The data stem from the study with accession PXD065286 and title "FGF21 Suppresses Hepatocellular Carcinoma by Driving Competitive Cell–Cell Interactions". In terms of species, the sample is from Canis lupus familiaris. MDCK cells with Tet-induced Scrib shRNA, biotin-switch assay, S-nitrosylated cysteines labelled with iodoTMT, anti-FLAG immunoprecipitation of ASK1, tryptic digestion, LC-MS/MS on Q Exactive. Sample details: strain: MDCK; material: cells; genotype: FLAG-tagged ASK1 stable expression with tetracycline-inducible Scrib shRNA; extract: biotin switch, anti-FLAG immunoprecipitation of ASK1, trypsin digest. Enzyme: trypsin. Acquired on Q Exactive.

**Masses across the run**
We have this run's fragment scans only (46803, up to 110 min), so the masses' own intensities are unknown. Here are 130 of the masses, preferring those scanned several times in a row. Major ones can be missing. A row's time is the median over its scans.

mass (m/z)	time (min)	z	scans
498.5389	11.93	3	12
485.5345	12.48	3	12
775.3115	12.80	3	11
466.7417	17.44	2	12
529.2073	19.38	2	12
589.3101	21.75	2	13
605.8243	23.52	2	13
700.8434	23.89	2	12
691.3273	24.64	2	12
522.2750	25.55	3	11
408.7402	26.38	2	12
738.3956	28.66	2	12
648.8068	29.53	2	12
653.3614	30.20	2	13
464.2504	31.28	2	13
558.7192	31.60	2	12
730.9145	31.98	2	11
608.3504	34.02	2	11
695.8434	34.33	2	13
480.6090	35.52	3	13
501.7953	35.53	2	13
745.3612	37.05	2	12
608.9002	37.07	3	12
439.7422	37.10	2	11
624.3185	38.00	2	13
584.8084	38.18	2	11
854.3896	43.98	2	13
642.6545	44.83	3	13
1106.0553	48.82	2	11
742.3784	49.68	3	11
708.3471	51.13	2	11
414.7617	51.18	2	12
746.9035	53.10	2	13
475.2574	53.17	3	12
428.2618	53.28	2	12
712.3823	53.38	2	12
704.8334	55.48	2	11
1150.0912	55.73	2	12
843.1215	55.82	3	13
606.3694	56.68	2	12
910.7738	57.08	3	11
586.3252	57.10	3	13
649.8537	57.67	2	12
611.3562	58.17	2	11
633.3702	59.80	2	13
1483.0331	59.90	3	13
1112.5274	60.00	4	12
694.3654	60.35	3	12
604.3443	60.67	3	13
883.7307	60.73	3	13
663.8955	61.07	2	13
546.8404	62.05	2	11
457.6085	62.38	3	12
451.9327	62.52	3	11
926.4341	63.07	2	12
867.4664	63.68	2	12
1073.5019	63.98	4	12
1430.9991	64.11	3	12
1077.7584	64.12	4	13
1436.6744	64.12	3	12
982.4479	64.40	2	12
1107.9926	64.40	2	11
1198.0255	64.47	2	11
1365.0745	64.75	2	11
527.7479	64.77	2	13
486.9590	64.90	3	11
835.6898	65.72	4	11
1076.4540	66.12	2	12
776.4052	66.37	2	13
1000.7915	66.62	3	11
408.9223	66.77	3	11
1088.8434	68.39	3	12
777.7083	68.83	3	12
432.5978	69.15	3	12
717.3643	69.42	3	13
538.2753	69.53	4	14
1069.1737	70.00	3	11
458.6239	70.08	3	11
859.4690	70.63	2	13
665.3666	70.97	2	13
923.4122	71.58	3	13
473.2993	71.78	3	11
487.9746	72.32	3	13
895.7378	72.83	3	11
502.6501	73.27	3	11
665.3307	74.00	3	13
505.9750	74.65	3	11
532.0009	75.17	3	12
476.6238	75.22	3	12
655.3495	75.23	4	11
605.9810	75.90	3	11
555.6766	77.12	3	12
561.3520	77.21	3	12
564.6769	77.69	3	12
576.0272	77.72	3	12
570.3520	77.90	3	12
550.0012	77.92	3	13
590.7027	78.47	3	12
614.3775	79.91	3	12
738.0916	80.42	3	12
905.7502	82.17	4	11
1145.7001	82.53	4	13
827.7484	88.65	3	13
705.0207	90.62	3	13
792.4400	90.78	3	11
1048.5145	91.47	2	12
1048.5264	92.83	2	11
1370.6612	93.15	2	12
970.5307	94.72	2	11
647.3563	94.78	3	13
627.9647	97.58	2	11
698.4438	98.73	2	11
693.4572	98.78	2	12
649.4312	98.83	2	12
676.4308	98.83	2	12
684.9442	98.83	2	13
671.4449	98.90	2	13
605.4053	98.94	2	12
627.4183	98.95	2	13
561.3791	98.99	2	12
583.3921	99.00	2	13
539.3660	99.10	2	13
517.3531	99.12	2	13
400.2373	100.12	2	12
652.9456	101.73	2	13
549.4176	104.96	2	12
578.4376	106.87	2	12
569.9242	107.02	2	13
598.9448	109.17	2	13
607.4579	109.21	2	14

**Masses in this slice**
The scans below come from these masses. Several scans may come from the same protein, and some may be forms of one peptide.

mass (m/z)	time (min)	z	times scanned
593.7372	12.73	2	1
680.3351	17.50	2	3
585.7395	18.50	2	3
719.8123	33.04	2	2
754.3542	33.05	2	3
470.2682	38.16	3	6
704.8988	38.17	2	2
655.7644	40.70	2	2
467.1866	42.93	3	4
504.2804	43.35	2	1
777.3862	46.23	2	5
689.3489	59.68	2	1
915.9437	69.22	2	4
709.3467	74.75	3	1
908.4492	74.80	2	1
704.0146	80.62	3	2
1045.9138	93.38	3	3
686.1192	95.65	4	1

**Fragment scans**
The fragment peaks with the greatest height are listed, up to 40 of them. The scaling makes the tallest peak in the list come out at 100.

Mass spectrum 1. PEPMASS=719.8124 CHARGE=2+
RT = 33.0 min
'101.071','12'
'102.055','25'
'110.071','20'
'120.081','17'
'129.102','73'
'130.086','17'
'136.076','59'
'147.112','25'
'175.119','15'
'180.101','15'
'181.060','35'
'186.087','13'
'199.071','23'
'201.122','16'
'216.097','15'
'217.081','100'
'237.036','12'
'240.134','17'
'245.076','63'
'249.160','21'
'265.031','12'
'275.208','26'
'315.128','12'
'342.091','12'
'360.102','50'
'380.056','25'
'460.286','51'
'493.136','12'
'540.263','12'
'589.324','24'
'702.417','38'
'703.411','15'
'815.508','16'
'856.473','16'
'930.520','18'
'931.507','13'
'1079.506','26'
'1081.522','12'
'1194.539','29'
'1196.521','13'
Ion assignments:
147.112	y1+ +K
275.208	y2+ +K
460.286	y4+ +GQ
589.324	y5+ +E
702.417	y6+ +L
815.508	y7+ +L
930.520	y8+ +D
1079.506	y9+ +C[+45.9877]
540.263	y9++
1194.539	y10+ +D
245.076	b2+ +DE
360.102	b3+ +D
129.102	y1-H2O+
130.086	y1-NH3+
342.091	b3-H2O+
217.081	a2+
186.087	int GQ
237.036	int DC[+45.9877]-CO
265.031	int DC[+45.9877]
315.128	int EGQ
380.056	int DC[+45.9877]D
101.071	immonium Q
102.055	immonium E
Call: DEDC[+45.9877]DLLEGQKK
ID confidence: fairly confident

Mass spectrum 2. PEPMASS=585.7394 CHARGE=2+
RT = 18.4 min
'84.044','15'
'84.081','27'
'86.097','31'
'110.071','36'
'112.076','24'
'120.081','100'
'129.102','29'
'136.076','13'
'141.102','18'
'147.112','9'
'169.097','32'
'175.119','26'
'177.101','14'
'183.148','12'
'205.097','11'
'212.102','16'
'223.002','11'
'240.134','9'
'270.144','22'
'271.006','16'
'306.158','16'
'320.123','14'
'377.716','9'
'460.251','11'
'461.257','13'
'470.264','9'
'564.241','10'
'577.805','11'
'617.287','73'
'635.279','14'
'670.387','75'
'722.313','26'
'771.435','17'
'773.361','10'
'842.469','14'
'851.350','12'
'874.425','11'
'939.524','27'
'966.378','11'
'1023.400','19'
Ion assignments:
175.119	y1+ +R
306.158	y2+ +M
564.241	y4+ +EE
635.279	y5+ +A
722.313	y6+ +S
851.350	y7+ +E
966.378	y8+ +D
1023.400	y9+ +G
205.097	b2+ +FG
320.123	b3+ +D
177.101	a2+
84.044	immonium E-H2O
120.081	immonium F
Call: FGDESAEEMR
ID confidence: confident

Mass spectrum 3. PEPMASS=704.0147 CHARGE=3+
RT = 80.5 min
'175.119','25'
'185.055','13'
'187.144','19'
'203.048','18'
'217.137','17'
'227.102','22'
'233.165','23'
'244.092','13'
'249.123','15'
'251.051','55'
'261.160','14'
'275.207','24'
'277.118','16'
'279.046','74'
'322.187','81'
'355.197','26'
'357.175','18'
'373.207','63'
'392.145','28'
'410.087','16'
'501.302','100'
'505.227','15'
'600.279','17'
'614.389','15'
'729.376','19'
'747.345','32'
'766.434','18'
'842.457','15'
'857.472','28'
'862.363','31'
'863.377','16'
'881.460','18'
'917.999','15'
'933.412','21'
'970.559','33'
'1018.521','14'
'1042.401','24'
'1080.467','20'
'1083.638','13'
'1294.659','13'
Ion assignments:
275.207	y2+ +KK
501.302	y4+ +PE
614.389	y5+ +I
857.472	y7+ +NE
970.559	y8+ +L
1083.638	y9+ +L
279.046	b2+ +C[+45.9877]E
410.087	b3+ +M
842.457	y14-NH3++
251.051	a2+
355.197	int PEK
357.175	int LNE
392.145	int FED
505.227	int LFED
Call: C[+45.9877]EMLFEDLLLNEIPEKK
ID confidence: fairly confident

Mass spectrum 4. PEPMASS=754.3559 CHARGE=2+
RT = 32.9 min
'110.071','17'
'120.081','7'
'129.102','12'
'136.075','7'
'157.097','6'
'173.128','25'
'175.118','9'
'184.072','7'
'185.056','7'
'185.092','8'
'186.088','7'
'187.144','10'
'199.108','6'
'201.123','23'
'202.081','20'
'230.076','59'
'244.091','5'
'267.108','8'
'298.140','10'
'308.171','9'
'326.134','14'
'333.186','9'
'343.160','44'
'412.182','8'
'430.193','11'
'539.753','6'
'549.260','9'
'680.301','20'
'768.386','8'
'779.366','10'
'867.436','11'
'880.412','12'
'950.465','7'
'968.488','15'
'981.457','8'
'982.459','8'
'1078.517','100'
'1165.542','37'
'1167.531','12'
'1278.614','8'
Ion assignments:
175.118	y1+ +R
333.186	y3+ +GT
549.260	y5+ +SE
680.301	y6+ +M
779.366	y7+ +V
880.412	y8+ +T
981.457	y9+ +T
1078.517	y10+ +P
539.753	y10++
1165.542	y11+ +S
1278.614	y12+ +L
230.076	b2+ +ND
343.160	b3+ +L
430.193	b4+ +S
326.134	b3-NH3+
412.182	b4-H2O+
202.081	a2+
157.097	int SP-CO
173.128	int LS-CO
185.092	int SP
199.108	int PT
201.123	int LS
982.459	y9+ isotope
Call: NDLSPTTVMSEGTR
ID confidence: confident

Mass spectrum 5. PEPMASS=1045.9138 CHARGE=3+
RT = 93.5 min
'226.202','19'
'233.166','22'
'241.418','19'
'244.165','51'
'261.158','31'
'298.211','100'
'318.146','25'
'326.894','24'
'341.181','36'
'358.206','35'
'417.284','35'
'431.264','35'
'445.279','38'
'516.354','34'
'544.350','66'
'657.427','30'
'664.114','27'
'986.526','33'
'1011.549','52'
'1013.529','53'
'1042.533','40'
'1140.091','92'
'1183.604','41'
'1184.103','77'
Ion assignments:
244.165	y2+ +PK
358.206	y3+ +N
1011.549	y9+
1013.529	y18++
1140.091	y21++ +PVG
1183.604	y22++ +S
298.211	b3+ +ALL
445.279	b4+ +F
544.350	b5+ +V
657.427	b6+ +I
341.181	y3-NH3+
417.284	a4+
516.354	a5+
261.158	int LF
318.146	int GPY
1184.103	y22++ isotope
Call: ALLFVILSPVGPYFSSGTFKPVSLWANPK
ID confidence: fairly confident

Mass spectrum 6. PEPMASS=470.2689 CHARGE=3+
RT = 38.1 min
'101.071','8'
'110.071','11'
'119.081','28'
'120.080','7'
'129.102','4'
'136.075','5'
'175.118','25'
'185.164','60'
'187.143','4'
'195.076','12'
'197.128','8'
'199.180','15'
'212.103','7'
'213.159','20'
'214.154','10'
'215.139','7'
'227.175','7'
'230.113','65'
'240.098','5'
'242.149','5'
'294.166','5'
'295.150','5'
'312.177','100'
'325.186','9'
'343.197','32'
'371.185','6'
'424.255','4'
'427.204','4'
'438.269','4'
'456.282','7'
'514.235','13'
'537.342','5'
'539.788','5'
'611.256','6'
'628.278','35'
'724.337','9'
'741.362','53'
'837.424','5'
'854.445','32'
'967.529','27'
Ion assignments:
175.118	y1+ +R
312.177	y2+ +H
427.204	y3+ +D
514.235	y4+ +S
628.278	y5+ +N
741.362	y6+ +L
371.185	y6++
854.445	y7+ +I
967.529	y8+ +L
213.159	b2+ +VL
294.166	y2-H2O+
295.150	y2-NH3+
611.256	y5-NH3+
724.337	y6-NH3+
837.424	y7-NH3+
539.788	y9-NH3++
424.255	b4-H2O+
537.342	b5-H2O+
185.164	a2+
187.143	int LT-CO
197.128	int LT-H2O
199.180	int LI-CO
212.103	int TQ-H2O
214.154	int QL-CO
215.139	int LT
227.175	int LI
230.113	int TQ
242.149	int QL
325.186	int LTQ-H2O
343.197	int LTQ
456.282	int LTQL
101.071	immonium Q
110.071	immonium H
Call: VLTQLILNSDHR
ID confidence: confident

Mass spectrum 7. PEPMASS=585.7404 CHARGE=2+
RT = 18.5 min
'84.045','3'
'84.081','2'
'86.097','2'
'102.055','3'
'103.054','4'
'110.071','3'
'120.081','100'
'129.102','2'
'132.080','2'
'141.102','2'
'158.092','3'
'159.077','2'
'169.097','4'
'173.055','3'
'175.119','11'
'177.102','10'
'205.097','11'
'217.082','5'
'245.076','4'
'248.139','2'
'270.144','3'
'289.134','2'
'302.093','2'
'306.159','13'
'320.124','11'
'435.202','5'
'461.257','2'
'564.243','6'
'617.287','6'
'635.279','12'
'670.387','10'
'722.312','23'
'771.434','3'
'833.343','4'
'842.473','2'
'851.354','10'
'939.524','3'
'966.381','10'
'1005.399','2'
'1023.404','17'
Same precursor as scan 2 and at about the same time. Shared peaks include that scan's y1+, y2+, y4+, y5+, y6+, y7+, y8+ and y9+.
Ion assignments:
175.119	y1+ +R
306.159	y2+ +M
435.202	y3+ +E
564.243	y4+ +E
635.279	y5+ +A
722.312	y6+ +S
851.354	y7+ +E
966.381	y8+ +D
1023.404	y9+ +G
205.097	b2+ +FG
320.124	b3+ +D
158.092	y1-NH3+
289.134	y2-NH3+
833.343	y7-H2O+
1005.399	y9-H2O+
177.102	a2+
159.077	int SA
173.055	int GD
217.082	int ES
245.076	int DE
84.045	immonium E-H2O
102.055	immonium E
120.081	immonium F
Call: FGDESAEEMR
ID confidence: confident

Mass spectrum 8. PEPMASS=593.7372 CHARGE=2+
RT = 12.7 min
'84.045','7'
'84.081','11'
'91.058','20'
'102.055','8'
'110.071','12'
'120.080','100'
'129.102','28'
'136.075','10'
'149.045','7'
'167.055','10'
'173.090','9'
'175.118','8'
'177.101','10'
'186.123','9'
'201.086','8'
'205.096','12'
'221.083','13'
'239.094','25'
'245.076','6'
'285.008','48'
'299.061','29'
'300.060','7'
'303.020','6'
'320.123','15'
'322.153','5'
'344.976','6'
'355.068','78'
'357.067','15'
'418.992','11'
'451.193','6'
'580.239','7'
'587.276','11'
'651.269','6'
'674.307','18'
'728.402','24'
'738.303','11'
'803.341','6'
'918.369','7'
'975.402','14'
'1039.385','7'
Relative to scan 7, the neutral mass is about 15.99 Da heavier. The peaks in common include that scan's b2+, b3+ and y1+. Shifted by that mass: that scan's y2+ to 322.153, y3+ to 451.193, y4+ to 580.239, y5+ to 651.269, y6+ to 738.303.
Ion assignments:
175.118	y1+ +R
322.153	y2+ +M[+15.9949]
451.193	y3+ +E
580.239	y4+ +E
651.269	y5+ +A
738.303	y6+ +S
1039.385	y9+ +GDE
205.096	b2+ +FG
320.123	b3+ +D
587.276	y5-CH4SO+
674.307	y6-CH4SO+
918.369	y8-CH4SO+
975.402	y9-CH4SO+
177.101	a2+
84.045	immonium E-H2O
102.055	immonium E
120.080	immonium F
Call: FGDESAEEM[+15.9949]R
ID confidence: confident

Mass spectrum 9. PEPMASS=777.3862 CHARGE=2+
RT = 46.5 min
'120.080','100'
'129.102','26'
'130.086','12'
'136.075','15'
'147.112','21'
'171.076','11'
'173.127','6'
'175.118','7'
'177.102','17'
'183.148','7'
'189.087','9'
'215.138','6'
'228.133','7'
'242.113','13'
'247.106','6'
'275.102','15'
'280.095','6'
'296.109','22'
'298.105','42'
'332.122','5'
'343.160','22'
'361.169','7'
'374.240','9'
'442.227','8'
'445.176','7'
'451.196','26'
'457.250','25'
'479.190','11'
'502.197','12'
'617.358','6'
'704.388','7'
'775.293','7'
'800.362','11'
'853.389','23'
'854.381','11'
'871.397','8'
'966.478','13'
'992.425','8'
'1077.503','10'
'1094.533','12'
Ion assignments:
147.112	y1+ +K
374.240	y3+ +NL
617.358	y6+ +GSV
704.388	y7+ +S
853.389	y8+ +C[+45.9877]
966.478	y9+ +I
1094.533	y10+ +Q
189.087	b2+ +ST
361.169	b4+ +AT
129.102	y1-H2O+
130.086	y1-NH3+
1077.503	y10-NH3+
171.076	b2-H2O+
242.113	b3-H2O+
343.160	b4-H2O+
442.227	b5-H2O+
Call: STATVQIC[+45.9877]SGSVNLK
ID confidence: fairly confident

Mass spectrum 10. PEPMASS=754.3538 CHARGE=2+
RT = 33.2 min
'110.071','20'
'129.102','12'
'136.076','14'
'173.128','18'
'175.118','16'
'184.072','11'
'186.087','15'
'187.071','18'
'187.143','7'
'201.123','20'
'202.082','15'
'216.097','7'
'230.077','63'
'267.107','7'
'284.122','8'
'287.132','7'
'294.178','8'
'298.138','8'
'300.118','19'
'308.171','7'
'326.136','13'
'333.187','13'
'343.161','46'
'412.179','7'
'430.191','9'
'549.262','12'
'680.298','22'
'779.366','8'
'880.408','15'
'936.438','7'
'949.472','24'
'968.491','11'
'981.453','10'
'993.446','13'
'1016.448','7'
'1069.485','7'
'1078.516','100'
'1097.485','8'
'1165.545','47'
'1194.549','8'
Same precursor as scan 4 and at about the same time. The peaks in common include that scan's y3+, y5+, y6+, y7+, y8+, y9+, y10+ and y11+.
Ion assignments:
175.118	y1+ +R
333.187	y3+ +GT
549.262	y5+ +SE
680.298	y6+ +M
779.366	y7+ +V
880.408	y8+ +T
981.453	y9+ +T
1078.516	y10+ +P
1165.545	y11+ +S
230.077	b2+ +ND
343.161	b3+ +L
430.191	b4+ +S
326.136	b3-NH3+
412.179	b4-H2O+
202.082	a2+
173.128	int LS-CO
187.071	int EG
201.123	int LS
Call: NDLSPTTVMSEGTR
ID confidence: confident

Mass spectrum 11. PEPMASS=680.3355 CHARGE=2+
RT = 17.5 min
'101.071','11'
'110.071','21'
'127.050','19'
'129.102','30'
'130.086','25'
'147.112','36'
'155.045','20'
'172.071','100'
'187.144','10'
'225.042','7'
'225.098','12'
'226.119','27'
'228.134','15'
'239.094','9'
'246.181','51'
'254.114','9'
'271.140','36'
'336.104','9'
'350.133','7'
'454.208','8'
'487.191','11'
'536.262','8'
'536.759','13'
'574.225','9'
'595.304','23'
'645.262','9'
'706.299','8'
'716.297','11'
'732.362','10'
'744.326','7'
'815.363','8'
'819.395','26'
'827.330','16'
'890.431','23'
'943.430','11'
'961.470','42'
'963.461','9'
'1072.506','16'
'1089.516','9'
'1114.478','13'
Ion assignments:
147.112	y1+ +K
246.181	y2+ +V
595.304	y5+ +SFD
732.362	y6+ +H
819.395	y7+ +S
890.431	y8+ +A
961.470	y9+ +A
1089.516	y10+ +Q
172.071	b2+ +GN
271.140	b3+ +V
1114.478	b11+
129.102	y1-H2O+
130.086	y1-NH3+
1072.506	y10-NH3+
536.262	y10-H2O++
536.759	y10-NH3++
155.045	b2-NH3+
254.114	b3-NH3+
225.098	int SH
228.134	int VQ
350.133	int SFD
487.191	int HSFD
101.071	immonium Q
110.071	immonium H
Call: GNVQAASHSFDVK
ID confidence: confident

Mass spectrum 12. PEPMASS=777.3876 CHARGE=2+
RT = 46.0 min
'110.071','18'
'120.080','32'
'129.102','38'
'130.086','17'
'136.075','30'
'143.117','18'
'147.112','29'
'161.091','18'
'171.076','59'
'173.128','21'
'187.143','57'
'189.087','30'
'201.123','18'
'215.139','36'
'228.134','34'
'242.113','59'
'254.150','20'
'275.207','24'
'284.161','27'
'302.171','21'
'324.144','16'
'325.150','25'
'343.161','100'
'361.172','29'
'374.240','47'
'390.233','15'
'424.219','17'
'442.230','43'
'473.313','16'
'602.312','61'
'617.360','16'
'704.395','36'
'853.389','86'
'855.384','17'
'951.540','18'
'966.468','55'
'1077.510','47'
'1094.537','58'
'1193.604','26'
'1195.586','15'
The same precursor as scan 9 and at about the same time. Recurring here: scan 9's b4+, y1+, y3+, y6+, y7+, y8+, y9+ and y10+.
Ion assignments:
147.112	y1+ +K
374.240	y3+ +NL
473.313	y4+ +V
617.360	y6+ +GS
704.395	y7+ +S
853.389	y8+ +C[+45.9877]
966.468	y9+ +I
1094.537	y10+ +Q
1193.604	y11+ +V
189.087	b2+ +ST
361.172	b4+ +AT
129.102	y1-H2O+
130.086	y1-NH3+
1077.510	y10-NH3+
171.076	b2-H2O+
242.113	b3-H2O+
343.161	b4-H2O+
442.230	b5-H2O+
161.091	a2+
173.128	int TV-CO
201.123	int TV
228.134	int VQ
Call: STATVQIC[+45.9877]SGSVNLK
ID confidence: fairly confident

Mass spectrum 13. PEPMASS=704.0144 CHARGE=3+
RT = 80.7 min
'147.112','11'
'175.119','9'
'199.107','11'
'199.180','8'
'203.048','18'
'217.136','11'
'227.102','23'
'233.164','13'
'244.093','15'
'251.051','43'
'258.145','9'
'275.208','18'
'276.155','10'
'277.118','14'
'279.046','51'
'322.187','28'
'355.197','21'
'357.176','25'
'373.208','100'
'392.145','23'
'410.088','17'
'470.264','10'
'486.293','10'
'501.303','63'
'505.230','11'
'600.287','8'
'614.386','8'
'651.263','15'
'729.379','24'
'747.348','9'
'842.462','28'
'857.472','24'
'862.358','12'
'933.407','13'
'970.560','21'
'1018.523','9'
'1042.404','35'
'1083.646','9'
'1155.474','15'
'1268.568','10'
The same precursor as scan 3 and at about the same time. Recurring here: scan 3's b2+, b3+, y2+, y4+, y5+, y7+, y8+ and y9+.
Ion assignments:
147.112	y1+ +K
275.208	y2+ +K
501.303	y4+ +PE
614.386	y5+ +I
857.472	y7+ +NE
970.560	y8+ +L
1083.646	y9+ +L
279.046	b2+ +C[+45.9877]E
410.088	b3+ +M
842.462	y14-NH3++
251.051	a2+
355.197	int PEK
357.176	int LNE
392.145	int FED
470.264	int LLNE
505.230	int LFED
Call: C[+45.9877]EMLFEDLLLNEIPEKK
ID confidence: fairly confident

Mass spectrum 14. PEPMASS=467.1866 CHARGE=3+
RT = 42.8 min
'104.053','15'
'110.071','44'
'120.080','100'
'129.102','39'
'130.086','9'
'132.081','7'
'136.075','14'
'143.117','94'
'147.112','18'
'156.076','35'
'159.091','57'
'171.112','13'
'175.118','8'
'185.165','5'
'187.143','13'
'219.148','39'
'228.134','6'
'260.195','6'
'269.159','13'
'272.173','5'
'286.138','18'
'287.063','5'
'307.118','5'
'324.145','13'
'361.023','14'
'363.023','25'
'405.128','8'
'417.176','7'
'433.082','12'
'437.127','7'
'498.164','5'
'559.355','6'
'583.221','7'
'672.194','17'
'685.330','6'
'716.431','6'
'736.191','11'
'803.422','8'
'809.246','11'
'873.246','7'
Ion assignments:
147.112	y1+ +K
736.191	y6+
873.246	y7+ +H
437.127	y7++
171.112	b2+ +AV
228.134	b3+ +G
129.102	y1-H2O+
130.086	y1-NH3+
672.194	y6-CH4SO+
405.128	y7-CH4SO++
143.117	a2+
104.053	immonium M
110.071	immonium H
159.091	immonium W
Call: AVGIWHC[+45.9877]GSC[+45.9877]M[+15.9949]K
ID confidence: fairly confident

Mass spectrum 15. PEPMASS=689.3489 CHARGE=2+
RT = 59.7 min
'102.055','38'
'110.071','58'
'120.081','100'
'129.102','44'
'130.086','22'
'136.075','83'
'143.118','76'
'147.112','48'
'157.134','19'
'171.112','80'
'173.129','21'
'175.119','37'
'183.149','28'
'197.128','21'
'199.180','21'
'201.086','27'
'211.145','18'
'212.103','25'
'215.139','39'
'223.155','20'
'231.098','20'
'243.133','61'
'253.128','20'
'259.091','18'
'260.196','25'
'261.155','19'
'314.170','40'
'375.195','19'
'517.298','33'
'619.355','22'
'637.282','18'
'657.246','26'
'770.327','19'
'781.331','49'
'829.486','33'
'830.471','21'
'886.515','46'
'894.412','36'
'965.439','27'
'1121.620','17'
Ion assignments:
147.112	y1+ +K
261.155	y2+ +N
375.195	y3+ +N
637.282	y5+ +C[+45.9877]L
781.331	y7+ +GS
894.412	y8+ +L
965.439	y9+ +A
171.112	b2+ +AV
129.102	y1-H2O+
130.086	y1-NH3+
143.118	a2+
314.170	int LEA
102.055	immonium E
Call: AVLEALGSC[+45.9877]LNNK
ID confidence: fairly confident

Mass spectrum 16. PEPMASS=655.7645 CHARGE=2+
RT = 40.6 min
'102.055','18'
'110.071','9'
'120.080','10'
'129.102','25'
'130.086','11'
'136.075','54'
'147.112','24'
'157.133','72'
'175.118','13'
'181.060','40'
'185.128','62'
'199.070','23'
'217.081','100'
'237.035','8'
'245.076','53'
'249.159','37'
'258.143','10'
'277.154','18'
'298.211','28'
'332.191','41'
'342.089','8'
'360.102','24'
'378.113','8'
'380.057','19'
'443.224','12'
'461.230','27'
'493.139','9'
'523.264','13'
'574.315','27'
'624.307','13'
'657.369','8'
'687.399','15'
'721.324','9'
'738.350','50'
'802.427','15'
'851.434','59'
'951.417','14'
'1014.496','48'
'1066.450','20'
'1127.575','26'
Against scan 1, this peptide measures about 128.10 Da lighter. Shared peaks include that scan's b2+, b3+ and y1+. Moved by the same mass: that scan's y4+ to 332.191 (y3+ here), y5+ to 461.230 (y4+ here), y6+ to 574.315 (y5+ here), y7+ to 687.399 (y6+ here), y8+ to 802.427 (y7+ here).
Ion assignments:
147.112	y1+ +K
332.191	y3+ +GQ
461.230	y4+ +E
574.315	y5+ +L
687.399	y6+ +L
802.427	y7+ +D
951.417	y8+ +C[+45.9877]
1066.450	y9+ +D
245.076	b2+ +DE
360.102	b3+ +D
129.102	y1-H2O+
130.086	y1-NH3+
258.143	y2-NH3+
443.224	y4-H2O+
342.089	b3-H2O+
217.081	a2+
378.113	int C[+45.9877]DL
380.057	int DC[+45.9877]D
493.139	int DC[+45.9877]DL
102.055	immonium E
Call: DEDC[+45.9877]DLLEGQK
ID confidence: fairly confident
Apparently also in the isolation window: AILYLNTGYQR (2+, m/z 656.36): y1+ 175.118, b2+ 185.128, b3+ 298.211, y5+ 624.307, y6+ 738.350, y7+ 851.434, y8+ 1014.496, y9+ 1127.575

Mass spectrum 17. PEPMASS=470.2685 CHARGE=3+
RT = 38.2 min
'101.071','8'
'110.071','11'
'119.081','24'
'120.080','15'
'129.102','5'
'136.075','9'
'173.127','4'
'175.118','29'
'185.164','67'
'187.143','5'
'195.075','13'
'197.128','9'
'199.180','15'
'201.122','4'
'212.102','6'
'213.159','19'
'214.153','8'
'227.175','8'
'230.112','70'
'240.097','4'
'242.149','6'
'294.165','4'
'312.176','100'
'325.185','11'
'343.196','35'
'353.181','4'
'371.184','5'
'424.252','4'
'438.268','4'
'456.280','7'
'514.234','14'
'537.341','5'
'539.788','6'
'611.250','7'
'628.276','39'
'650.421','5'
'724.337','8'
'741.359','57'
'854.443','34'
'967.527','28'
Same precursor as scan 6 and at about the same time. Shared peaks include that scan's y1+, y2+, y4+, y5+, y6+, y6++, y7+ and y8+.
Ion assignments:
175.118	y1+ +R
312.176	y2+ +H
514.234	y4+ +SD
628.276	y5+ +N
741.359	y6+ +L
371.184	y6++
854.443	y7+ +I
967.527	y8+ +L
213.159	b2+ +VL
294.165	y2-H2O+
611.250	y5-NH3+
724.337	y6-NH3+
539.788	y9-NH3++
424.252	b4-H2O+
537.341	b5-H2O+
650.421	b6-H2O+
185.164	a2+
199.180	int LI-CO
212.102	int TQ-H2O
214.153	int QL-CO
227.175	int LI
230.112	int TQ
242.149	int QL
325.185	int LTQ-H2O
343.196	int LTQ
456.280	int LTQL
101.071	immonium Q
110.071	immonium H
Call: VLTQLILNSDHR
ID confidence: confident

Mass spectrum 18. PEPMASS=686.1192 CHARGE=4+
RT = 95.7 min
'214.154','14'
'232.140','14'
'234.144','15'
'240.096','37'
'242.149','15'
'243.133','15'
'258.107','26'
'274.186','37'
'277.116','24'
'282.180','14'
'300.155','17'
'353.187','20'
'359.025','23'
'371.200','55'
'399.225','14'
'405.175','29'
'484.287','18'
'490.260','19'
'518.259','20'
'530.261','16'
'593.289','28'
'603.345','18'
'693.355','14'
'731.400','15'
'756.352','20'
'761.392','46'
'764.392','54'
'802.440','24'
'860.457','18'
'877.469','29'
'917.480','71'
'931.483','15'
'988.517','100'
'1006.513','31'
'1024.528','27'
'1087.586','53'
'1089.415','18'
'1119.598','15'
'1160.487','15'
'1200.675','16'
Ion assignments:
234.144	y2+ +SK
371.200	y3+ +H
484.287	y4+ +I
761.392	y6+ +NY
860.457	y7+ +V
917.480	y8+ +G
988.517	y9+ +A
1087.586	y10+ +V
1200.675	y11+ +I
258.107	b2+ +EQ
1024.528	b9+
877.469	b15++
240.096	b2-H2O+
693.355	b6-H2O+
764.392	b7-H2O+
1006.513	b9-H2O+
1119.598	b10-H2O+
214.154	int QI-CO
242.149	int QI
243.133	int LE
277.116	int FE
282.180	int PLA
405.175	int FEQ
518.259	int LFEQ
Call: EQDKPLALELFEQIVAGVNYIHSK
ID confidence: fairly confident

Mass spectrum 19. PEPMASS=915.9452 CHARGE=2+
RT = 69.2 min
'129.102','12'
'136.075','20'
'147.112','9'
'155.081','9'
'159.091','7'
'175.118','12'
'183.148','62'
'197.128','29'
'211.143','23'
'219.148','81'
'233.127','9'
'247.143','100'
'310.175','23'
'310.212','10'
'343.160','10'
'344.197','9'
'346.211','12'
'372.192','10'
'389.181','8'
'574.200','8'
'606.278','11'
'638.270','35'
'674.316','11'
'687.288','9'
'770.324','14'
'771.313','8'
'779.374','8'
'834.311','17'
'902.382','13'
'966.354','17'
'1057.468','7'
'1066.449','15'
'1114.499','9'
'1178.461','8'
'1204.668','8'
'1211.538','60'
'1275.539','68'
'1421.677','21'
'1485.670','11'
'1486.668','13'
Ion assignments:
147.112	y1+ +K
310.175	y2+ +Y
574.200	y4+ +C[+45.9877]D
687.288	y5+ +L
834.311	y6+ +M[+15.9949]
1275.539	y11+
638.270	y11++
1485.670	y13+ +PI
247.143	b2+ +VF
346.211	b3+ +V
129.102	y1-H2O+
1057.468	y9-CH4SO+
1211.538	y11-CH4SO+
1421.677	y13-CH4SO+
219.148	a2+
155.081	int PG
183.148	int PI-CO
197.128	int VP
211.143	int PI
310.212	int VPI
343.160	int PGST
344.197	int FVP
136.075	immonium Y
1486.668	y13+ isotope
Call: VFVPIPGSTVM[+15.9949]LC[+45.9877]DYK
ID confidence: fairly confident

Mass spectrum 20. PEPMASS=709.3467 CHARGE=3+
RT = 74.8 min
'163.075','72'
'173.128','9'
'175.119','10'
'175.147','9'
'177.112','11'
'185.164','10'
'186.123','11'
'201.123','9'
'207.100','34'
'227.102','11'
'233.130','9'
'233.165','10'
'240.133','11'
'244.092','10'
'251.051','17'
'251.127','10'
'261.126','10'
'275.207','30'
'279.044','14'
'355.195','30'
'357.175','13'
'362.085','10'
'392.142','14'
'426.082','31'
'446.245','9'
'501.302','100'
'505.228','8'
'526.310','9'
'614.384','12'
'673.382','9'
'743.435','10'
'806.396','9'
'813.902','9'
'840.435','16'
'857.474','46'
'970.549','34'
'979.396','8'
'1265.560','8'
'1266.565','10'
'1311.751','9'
Compared with scan 3, the neutral mass is about 16.00 Da heavier. Recurring here: scan 3's b2+, y2+, y4+, y5+, y7+ and y8+. Moved by the same mass: scan 3's b3+ to 426.082.
Ion assignments:
275.207	y2+ +KK
501.302	y4+ +PE
614.384	y5+ +I
743.435	y6+ +E
857.474	y7+ +N
970.549	y8+ +L
1311.751	y11+ +DLL
279.044	b2+ +C[+45.9877]E
426.082	b3+ +M[+15.9949]
840.435	y7-NH3+
362.085	b3-CH4SO+
251.051	a2+
227.102	int PE
233.130	int M[+15.9949]L-CO
244.092	int NE
261.126	int M[+15.9949]L
355.195	int PEK
357.175	int LNE
392.142	int FED
505.228	int LFED
Call: C[+45.9877]EM[+15.9949]LFEDLLLNEIPEKK
ID confidence: fairly confident

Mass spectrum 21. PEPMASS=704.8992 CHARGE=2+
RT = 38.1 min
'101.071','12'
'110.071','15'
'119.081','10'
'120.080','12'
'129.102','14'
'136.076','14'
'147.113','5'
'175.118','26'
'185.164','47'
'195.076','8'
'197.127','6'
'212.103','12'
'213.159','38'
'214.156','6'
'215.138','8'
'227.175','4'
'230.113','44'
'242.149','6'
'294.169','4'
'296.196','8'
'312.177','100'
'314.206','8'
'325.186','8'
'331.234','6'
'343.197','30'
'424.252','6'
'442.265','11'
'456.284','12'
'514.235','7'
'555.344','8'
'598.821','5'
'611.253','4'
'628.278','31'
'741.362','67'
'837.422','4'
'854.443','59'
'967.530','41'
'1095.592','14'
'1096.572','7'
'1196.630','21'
The same neutral mass as scan 17, at another charge and at about the same time. The peaks in common include that scan's b2+, y1+, y2+, y4+, y5+, y6+, y7+ and y8+.
Ion assignments:
175.118	y1+ +R
312.177	y2+ +H
514.235	y4+ +SD
628.278	y5+ +N
741.362	y6+ +L
854.443	y7+ +I
967.530	y8+ +L
1095.592	y9+ +Q
1196.630	y10+ +T
598.821	y10++
213.159	b2+ +VL
314.206	b3+ +T
442.265	b4+ +Q
555.344	b5+ +L
294.169	y2-H2O+
611.253	y5-NH3+
837.422	y7-NH3+
296.196	b3-H2O+
424.252	b4-H2O+
185.164	a2+
197.127	int LT-H2O
212.103	int TQ-H2O
214.156	int QL-CO
215.138	int LT
227.175	int LI
230.113	int TQ
242.149	int QL
325.186	int LTQ-H2O
343.197	int LTQ
456.284	int LTQL
101.071	immonium Q
110.071	immonium H
Call: VLTQLILNSDHR
ID confidence: confident

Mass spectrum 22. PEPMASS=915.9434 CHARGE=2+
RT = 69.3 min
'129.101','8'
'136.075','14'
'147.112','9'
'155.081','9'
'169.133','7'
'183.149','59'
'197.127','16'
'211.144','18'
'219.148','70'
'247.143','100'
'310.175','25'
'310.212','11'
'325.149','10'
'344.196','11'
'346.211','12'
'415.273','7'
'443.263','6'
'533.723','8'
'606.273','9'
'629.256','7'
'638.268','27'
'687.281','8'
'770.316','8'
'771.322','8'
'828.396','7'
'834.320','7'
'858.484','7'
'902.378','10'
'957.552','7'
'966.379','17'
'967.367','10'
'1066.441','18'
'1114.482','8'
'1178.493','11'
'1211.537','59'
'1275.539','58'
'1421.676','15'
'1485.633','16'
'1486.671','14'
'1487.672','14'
Same precursor as scan 19 and at about the same time. Shared peaks include that scan's b2+, b3+, y1+, y2+, y5+, y6+, y11+ and y11++.
Ion assignments:
147.112	y1+ +K
310.175	y2+ +Y
687.281	y5+ +LC[+45.9877]D
834.320	y6+ +M[+15.9949]
1178.493	y10+
1275.539	y11+ +P
638.268	y11++
247.143	b2+ +VF
346.211	b3+ +V
443.263	b4+ +P
129.101	y1-H2O+
770.316	y6-CH4SO+
1114.482	y10-CH4SO+
1211.537	y11-CH4SO+
606.273	y11-CH4SO++
1421.676	y13-CH4SO+
219.148	a2+
155.081	int PG
169.133	int VP-CO
183.149	int PI-CO
197.127	int VP
211.144	int PI
310.212	int VPI
344.196	int FVP
136.075	immonium Y
Call: VFVPIPGSTVM[+15.9949]LC[+45.9877]DYK
ID confidence: fairly confident

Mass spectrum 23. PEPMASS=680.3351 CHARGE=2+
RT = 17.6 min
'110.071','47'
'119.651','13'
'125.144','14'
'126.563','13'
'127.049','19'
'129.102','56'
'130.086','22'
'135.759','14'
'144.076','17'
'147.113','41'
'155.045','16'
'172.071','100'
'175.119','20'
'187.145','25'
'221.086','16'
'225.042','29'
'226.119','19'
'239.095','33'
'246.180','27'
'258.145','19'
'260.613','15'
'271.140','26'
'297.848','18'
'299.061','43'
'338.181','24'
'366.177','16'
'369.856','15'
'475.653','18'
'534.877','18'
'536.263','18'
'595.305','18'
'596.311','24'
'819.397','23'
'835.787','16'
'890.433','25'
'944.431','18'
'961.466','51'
The same precursor as scan 11 and at about the same time. Recurring here: scan 11's b2+, b3+, y1+, y2+, y5+, y7+, y8+ and y9+.
Ion assignments:
147.113	y1+ +K
246.180	y2+ +V
595.305	y5+ +SFD
819.397	y7+ +SH
890.433	y8+ +A
961.466	y9+ +A
172.071	b2+ +GN
271.140	b3+ +V
129.102	y1-H2O+
130.086	y1-NH3+
536.263	y10-H2O++
155.045	b2-NH3+
144.076	a2+
110.071	immonium H
Call: GNVQAASHSFDVK
ID confidence: confident

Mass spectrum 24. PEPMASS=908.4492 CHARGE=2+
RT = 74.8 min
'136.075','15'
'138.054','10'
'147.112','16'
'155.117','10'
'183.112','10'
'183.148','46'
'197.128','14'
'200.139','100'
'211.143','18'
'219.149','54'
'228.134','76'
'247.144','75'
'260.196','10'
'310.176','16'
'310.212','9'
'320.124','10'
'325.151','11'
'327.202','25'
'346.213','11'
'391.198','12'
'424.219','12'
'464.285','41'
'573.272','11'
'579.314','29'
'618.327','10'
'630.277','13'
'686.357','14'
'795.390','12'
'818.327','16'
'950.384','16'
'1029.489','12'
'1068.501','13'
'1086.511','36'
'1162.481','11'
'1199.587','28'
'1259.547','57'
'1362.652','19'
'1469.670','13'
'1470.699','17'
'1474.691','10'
Ion assignments:
147.112	y1+ +K
310.176	y2+ +Y
818.327	y6+
1162.481	y10+
1259.547	y11+ +P
630.277	y11++
1469.670	y13+ +PI
247.144	b2+ +VF
346.213	b3+ +V
219.149	a2+
310.212	int VPI
573.272	int PGSTVM
136.075	immonium Y
Call: VFVPIPGSTVMLC[+45.9877]DYK as its M+1 isotope
ID confidence: fairly confident

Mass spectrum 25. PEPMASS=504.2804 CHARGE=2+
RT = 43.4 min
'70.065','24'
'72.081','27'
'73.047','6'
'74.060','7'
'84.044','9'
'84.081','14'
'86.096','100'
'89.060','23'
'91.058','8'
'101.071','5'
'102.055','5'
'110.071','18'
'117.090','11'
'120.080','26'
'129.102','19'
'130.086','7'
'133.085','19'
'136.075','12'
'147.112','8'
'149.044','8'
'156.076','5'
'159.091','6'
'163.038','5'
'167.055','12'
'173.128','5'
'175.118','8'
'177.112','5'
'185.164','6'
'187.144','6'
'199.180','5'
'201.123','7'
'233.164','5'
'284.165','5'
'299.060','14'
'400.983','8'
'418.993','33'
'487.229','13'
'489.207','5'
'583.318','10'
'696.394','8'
Ion assignments:
147.112	y1+ +K
583.318	y5+
696.394	y6+ +L
129.102	y1-H2O+
130.086	y1-NH3+
84.044	a1+
284.165	a3+
84.081	immonium K-NH3
86.096	immonium L/I
101.071	immonium Q
110.071	immonium H
Call: [-17.0265]-QSILDLAHK
ID confidence: fairly confident

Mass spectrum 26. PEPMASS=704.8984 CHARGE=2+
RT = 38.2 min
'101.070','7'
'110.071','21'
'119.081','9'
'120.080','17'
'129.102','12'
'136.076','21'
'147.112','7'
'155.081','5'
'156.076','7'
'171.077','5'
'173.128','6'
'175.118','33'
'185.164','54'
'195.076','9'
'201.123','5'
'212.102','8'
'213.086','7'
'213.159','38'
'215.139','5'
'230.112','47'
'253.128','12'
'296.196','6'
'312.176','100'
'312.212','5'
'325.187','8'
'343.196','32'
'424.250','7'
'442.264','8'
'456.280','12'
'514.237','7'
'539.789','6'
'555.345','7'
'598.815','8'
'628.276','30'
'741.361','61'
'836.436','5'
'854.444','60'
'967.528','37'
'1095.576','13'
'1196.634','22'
Same neutral mass as scan 17, at another charge and at about the same time. Shared peaks include scan 17's b2+, y1+, y2+, y4+, y5+, y6+, y7+ and y8+.
Ion assignments:
175.118	y1+ +R
312.176	y2+ +H
514.237	y4+ +SD
628.276	y5+ +N
741.361	y6+ +L
854.444	y7+ +I
967.528	y8+ +L
1095.576	y9+ +Q
1196.634	y10+ +T
598.815	y10++
213.159	b2+ +VL
442.264	b4+ +TQ
555.345	b5+ +L
836.436	y7-H2O+
539.789	y9-NH3++
296.196	b3-H2O+
424.250	b4-H2O+
185.164	a2+
212.102	int TQ-H2O
215.139	int LT
230.112	int TQ
325.187	int LTQ-H2O
343.196	int LTQ
456.280	int LTQL
101.070	immonium Q
110.071	immonium H
Call: VLTQLILNSDHR
ID confidence: confident

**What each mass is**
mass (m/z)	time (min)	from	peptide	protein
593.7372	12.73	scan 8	FGDESAEEM[+15.9949]R	ODR4
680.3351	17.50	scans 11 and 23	GNVQAASHSFDVK	ODR4
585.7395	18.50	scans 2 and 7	FGDESAEEMR	ODR4
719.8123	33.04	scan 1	DEDC[+45.9877]DLLEGQKK	ODR4
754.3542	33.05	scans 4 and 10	NDLSPTTVMSEGTR	BLVRB
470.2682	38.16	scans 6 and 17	VLTQLILNSDHR	ODR4
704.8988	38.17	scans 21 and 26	VLTQLILNSDHR	ODR4
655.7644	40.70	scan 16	DEDC[+45.9877]DLLEGQK	ODR4
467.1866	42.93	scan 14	AVGIWHC[+45.9877]GSC[+45.9877]M[+15.9949]K	RPL37A
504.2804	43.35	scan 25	[-17.0265]-QSILDLAHK	BCAT1
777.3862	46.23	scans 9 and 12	STATVQIC[+45.9877]SGSVNLK	ODR4
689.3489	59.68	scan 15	AVLEALGSC[+45.9877]LNNK	SHMT1
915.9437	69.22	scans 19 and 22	VFVPIPGSTVM[+15.9949]LC[+45.9877]DYK	ODR4
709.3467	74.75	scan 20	C[+45.9877]EM[+15.9949]LFEDLLLNEIPEKK	ODR4
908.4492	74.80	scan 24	VFVPIPGSTVMLC[+45.9877]DYK as its M+1 isotope	ODR4
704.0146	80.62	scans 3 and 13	C[+45.9877]EMLFEDLLLNEIPEKK	ODR4
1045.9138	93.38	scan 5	ALLFVILSPVGPYFSSGTFKPVSLWANPK	BCAT1
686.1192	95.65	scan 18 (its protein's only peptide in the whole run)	EQDKPLALELFEQIVAGVNYIHSK	EIF2AK2 (rests on one peptide)

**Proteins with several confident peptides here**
- Scans 1, 2, 3, 6, 7, 8, 9, 11, 12, 13, 16, 17, 19, 20, 21, 22, 23, 24 and 26: 8 peptides of Protein odr-4 homolog (ODR4, A0A8P0NFG4). These scans cover residues 229-240, 244-283, 318-334 and 349-374 of its 457 residues.
- Scans 5 and 25: 2 peptides of Branched-chain-amino-acid aminotransferase (BCAT1, A0A8C0RPA1). These scans cover residues 252-280 and 363-371 of its 476 residues.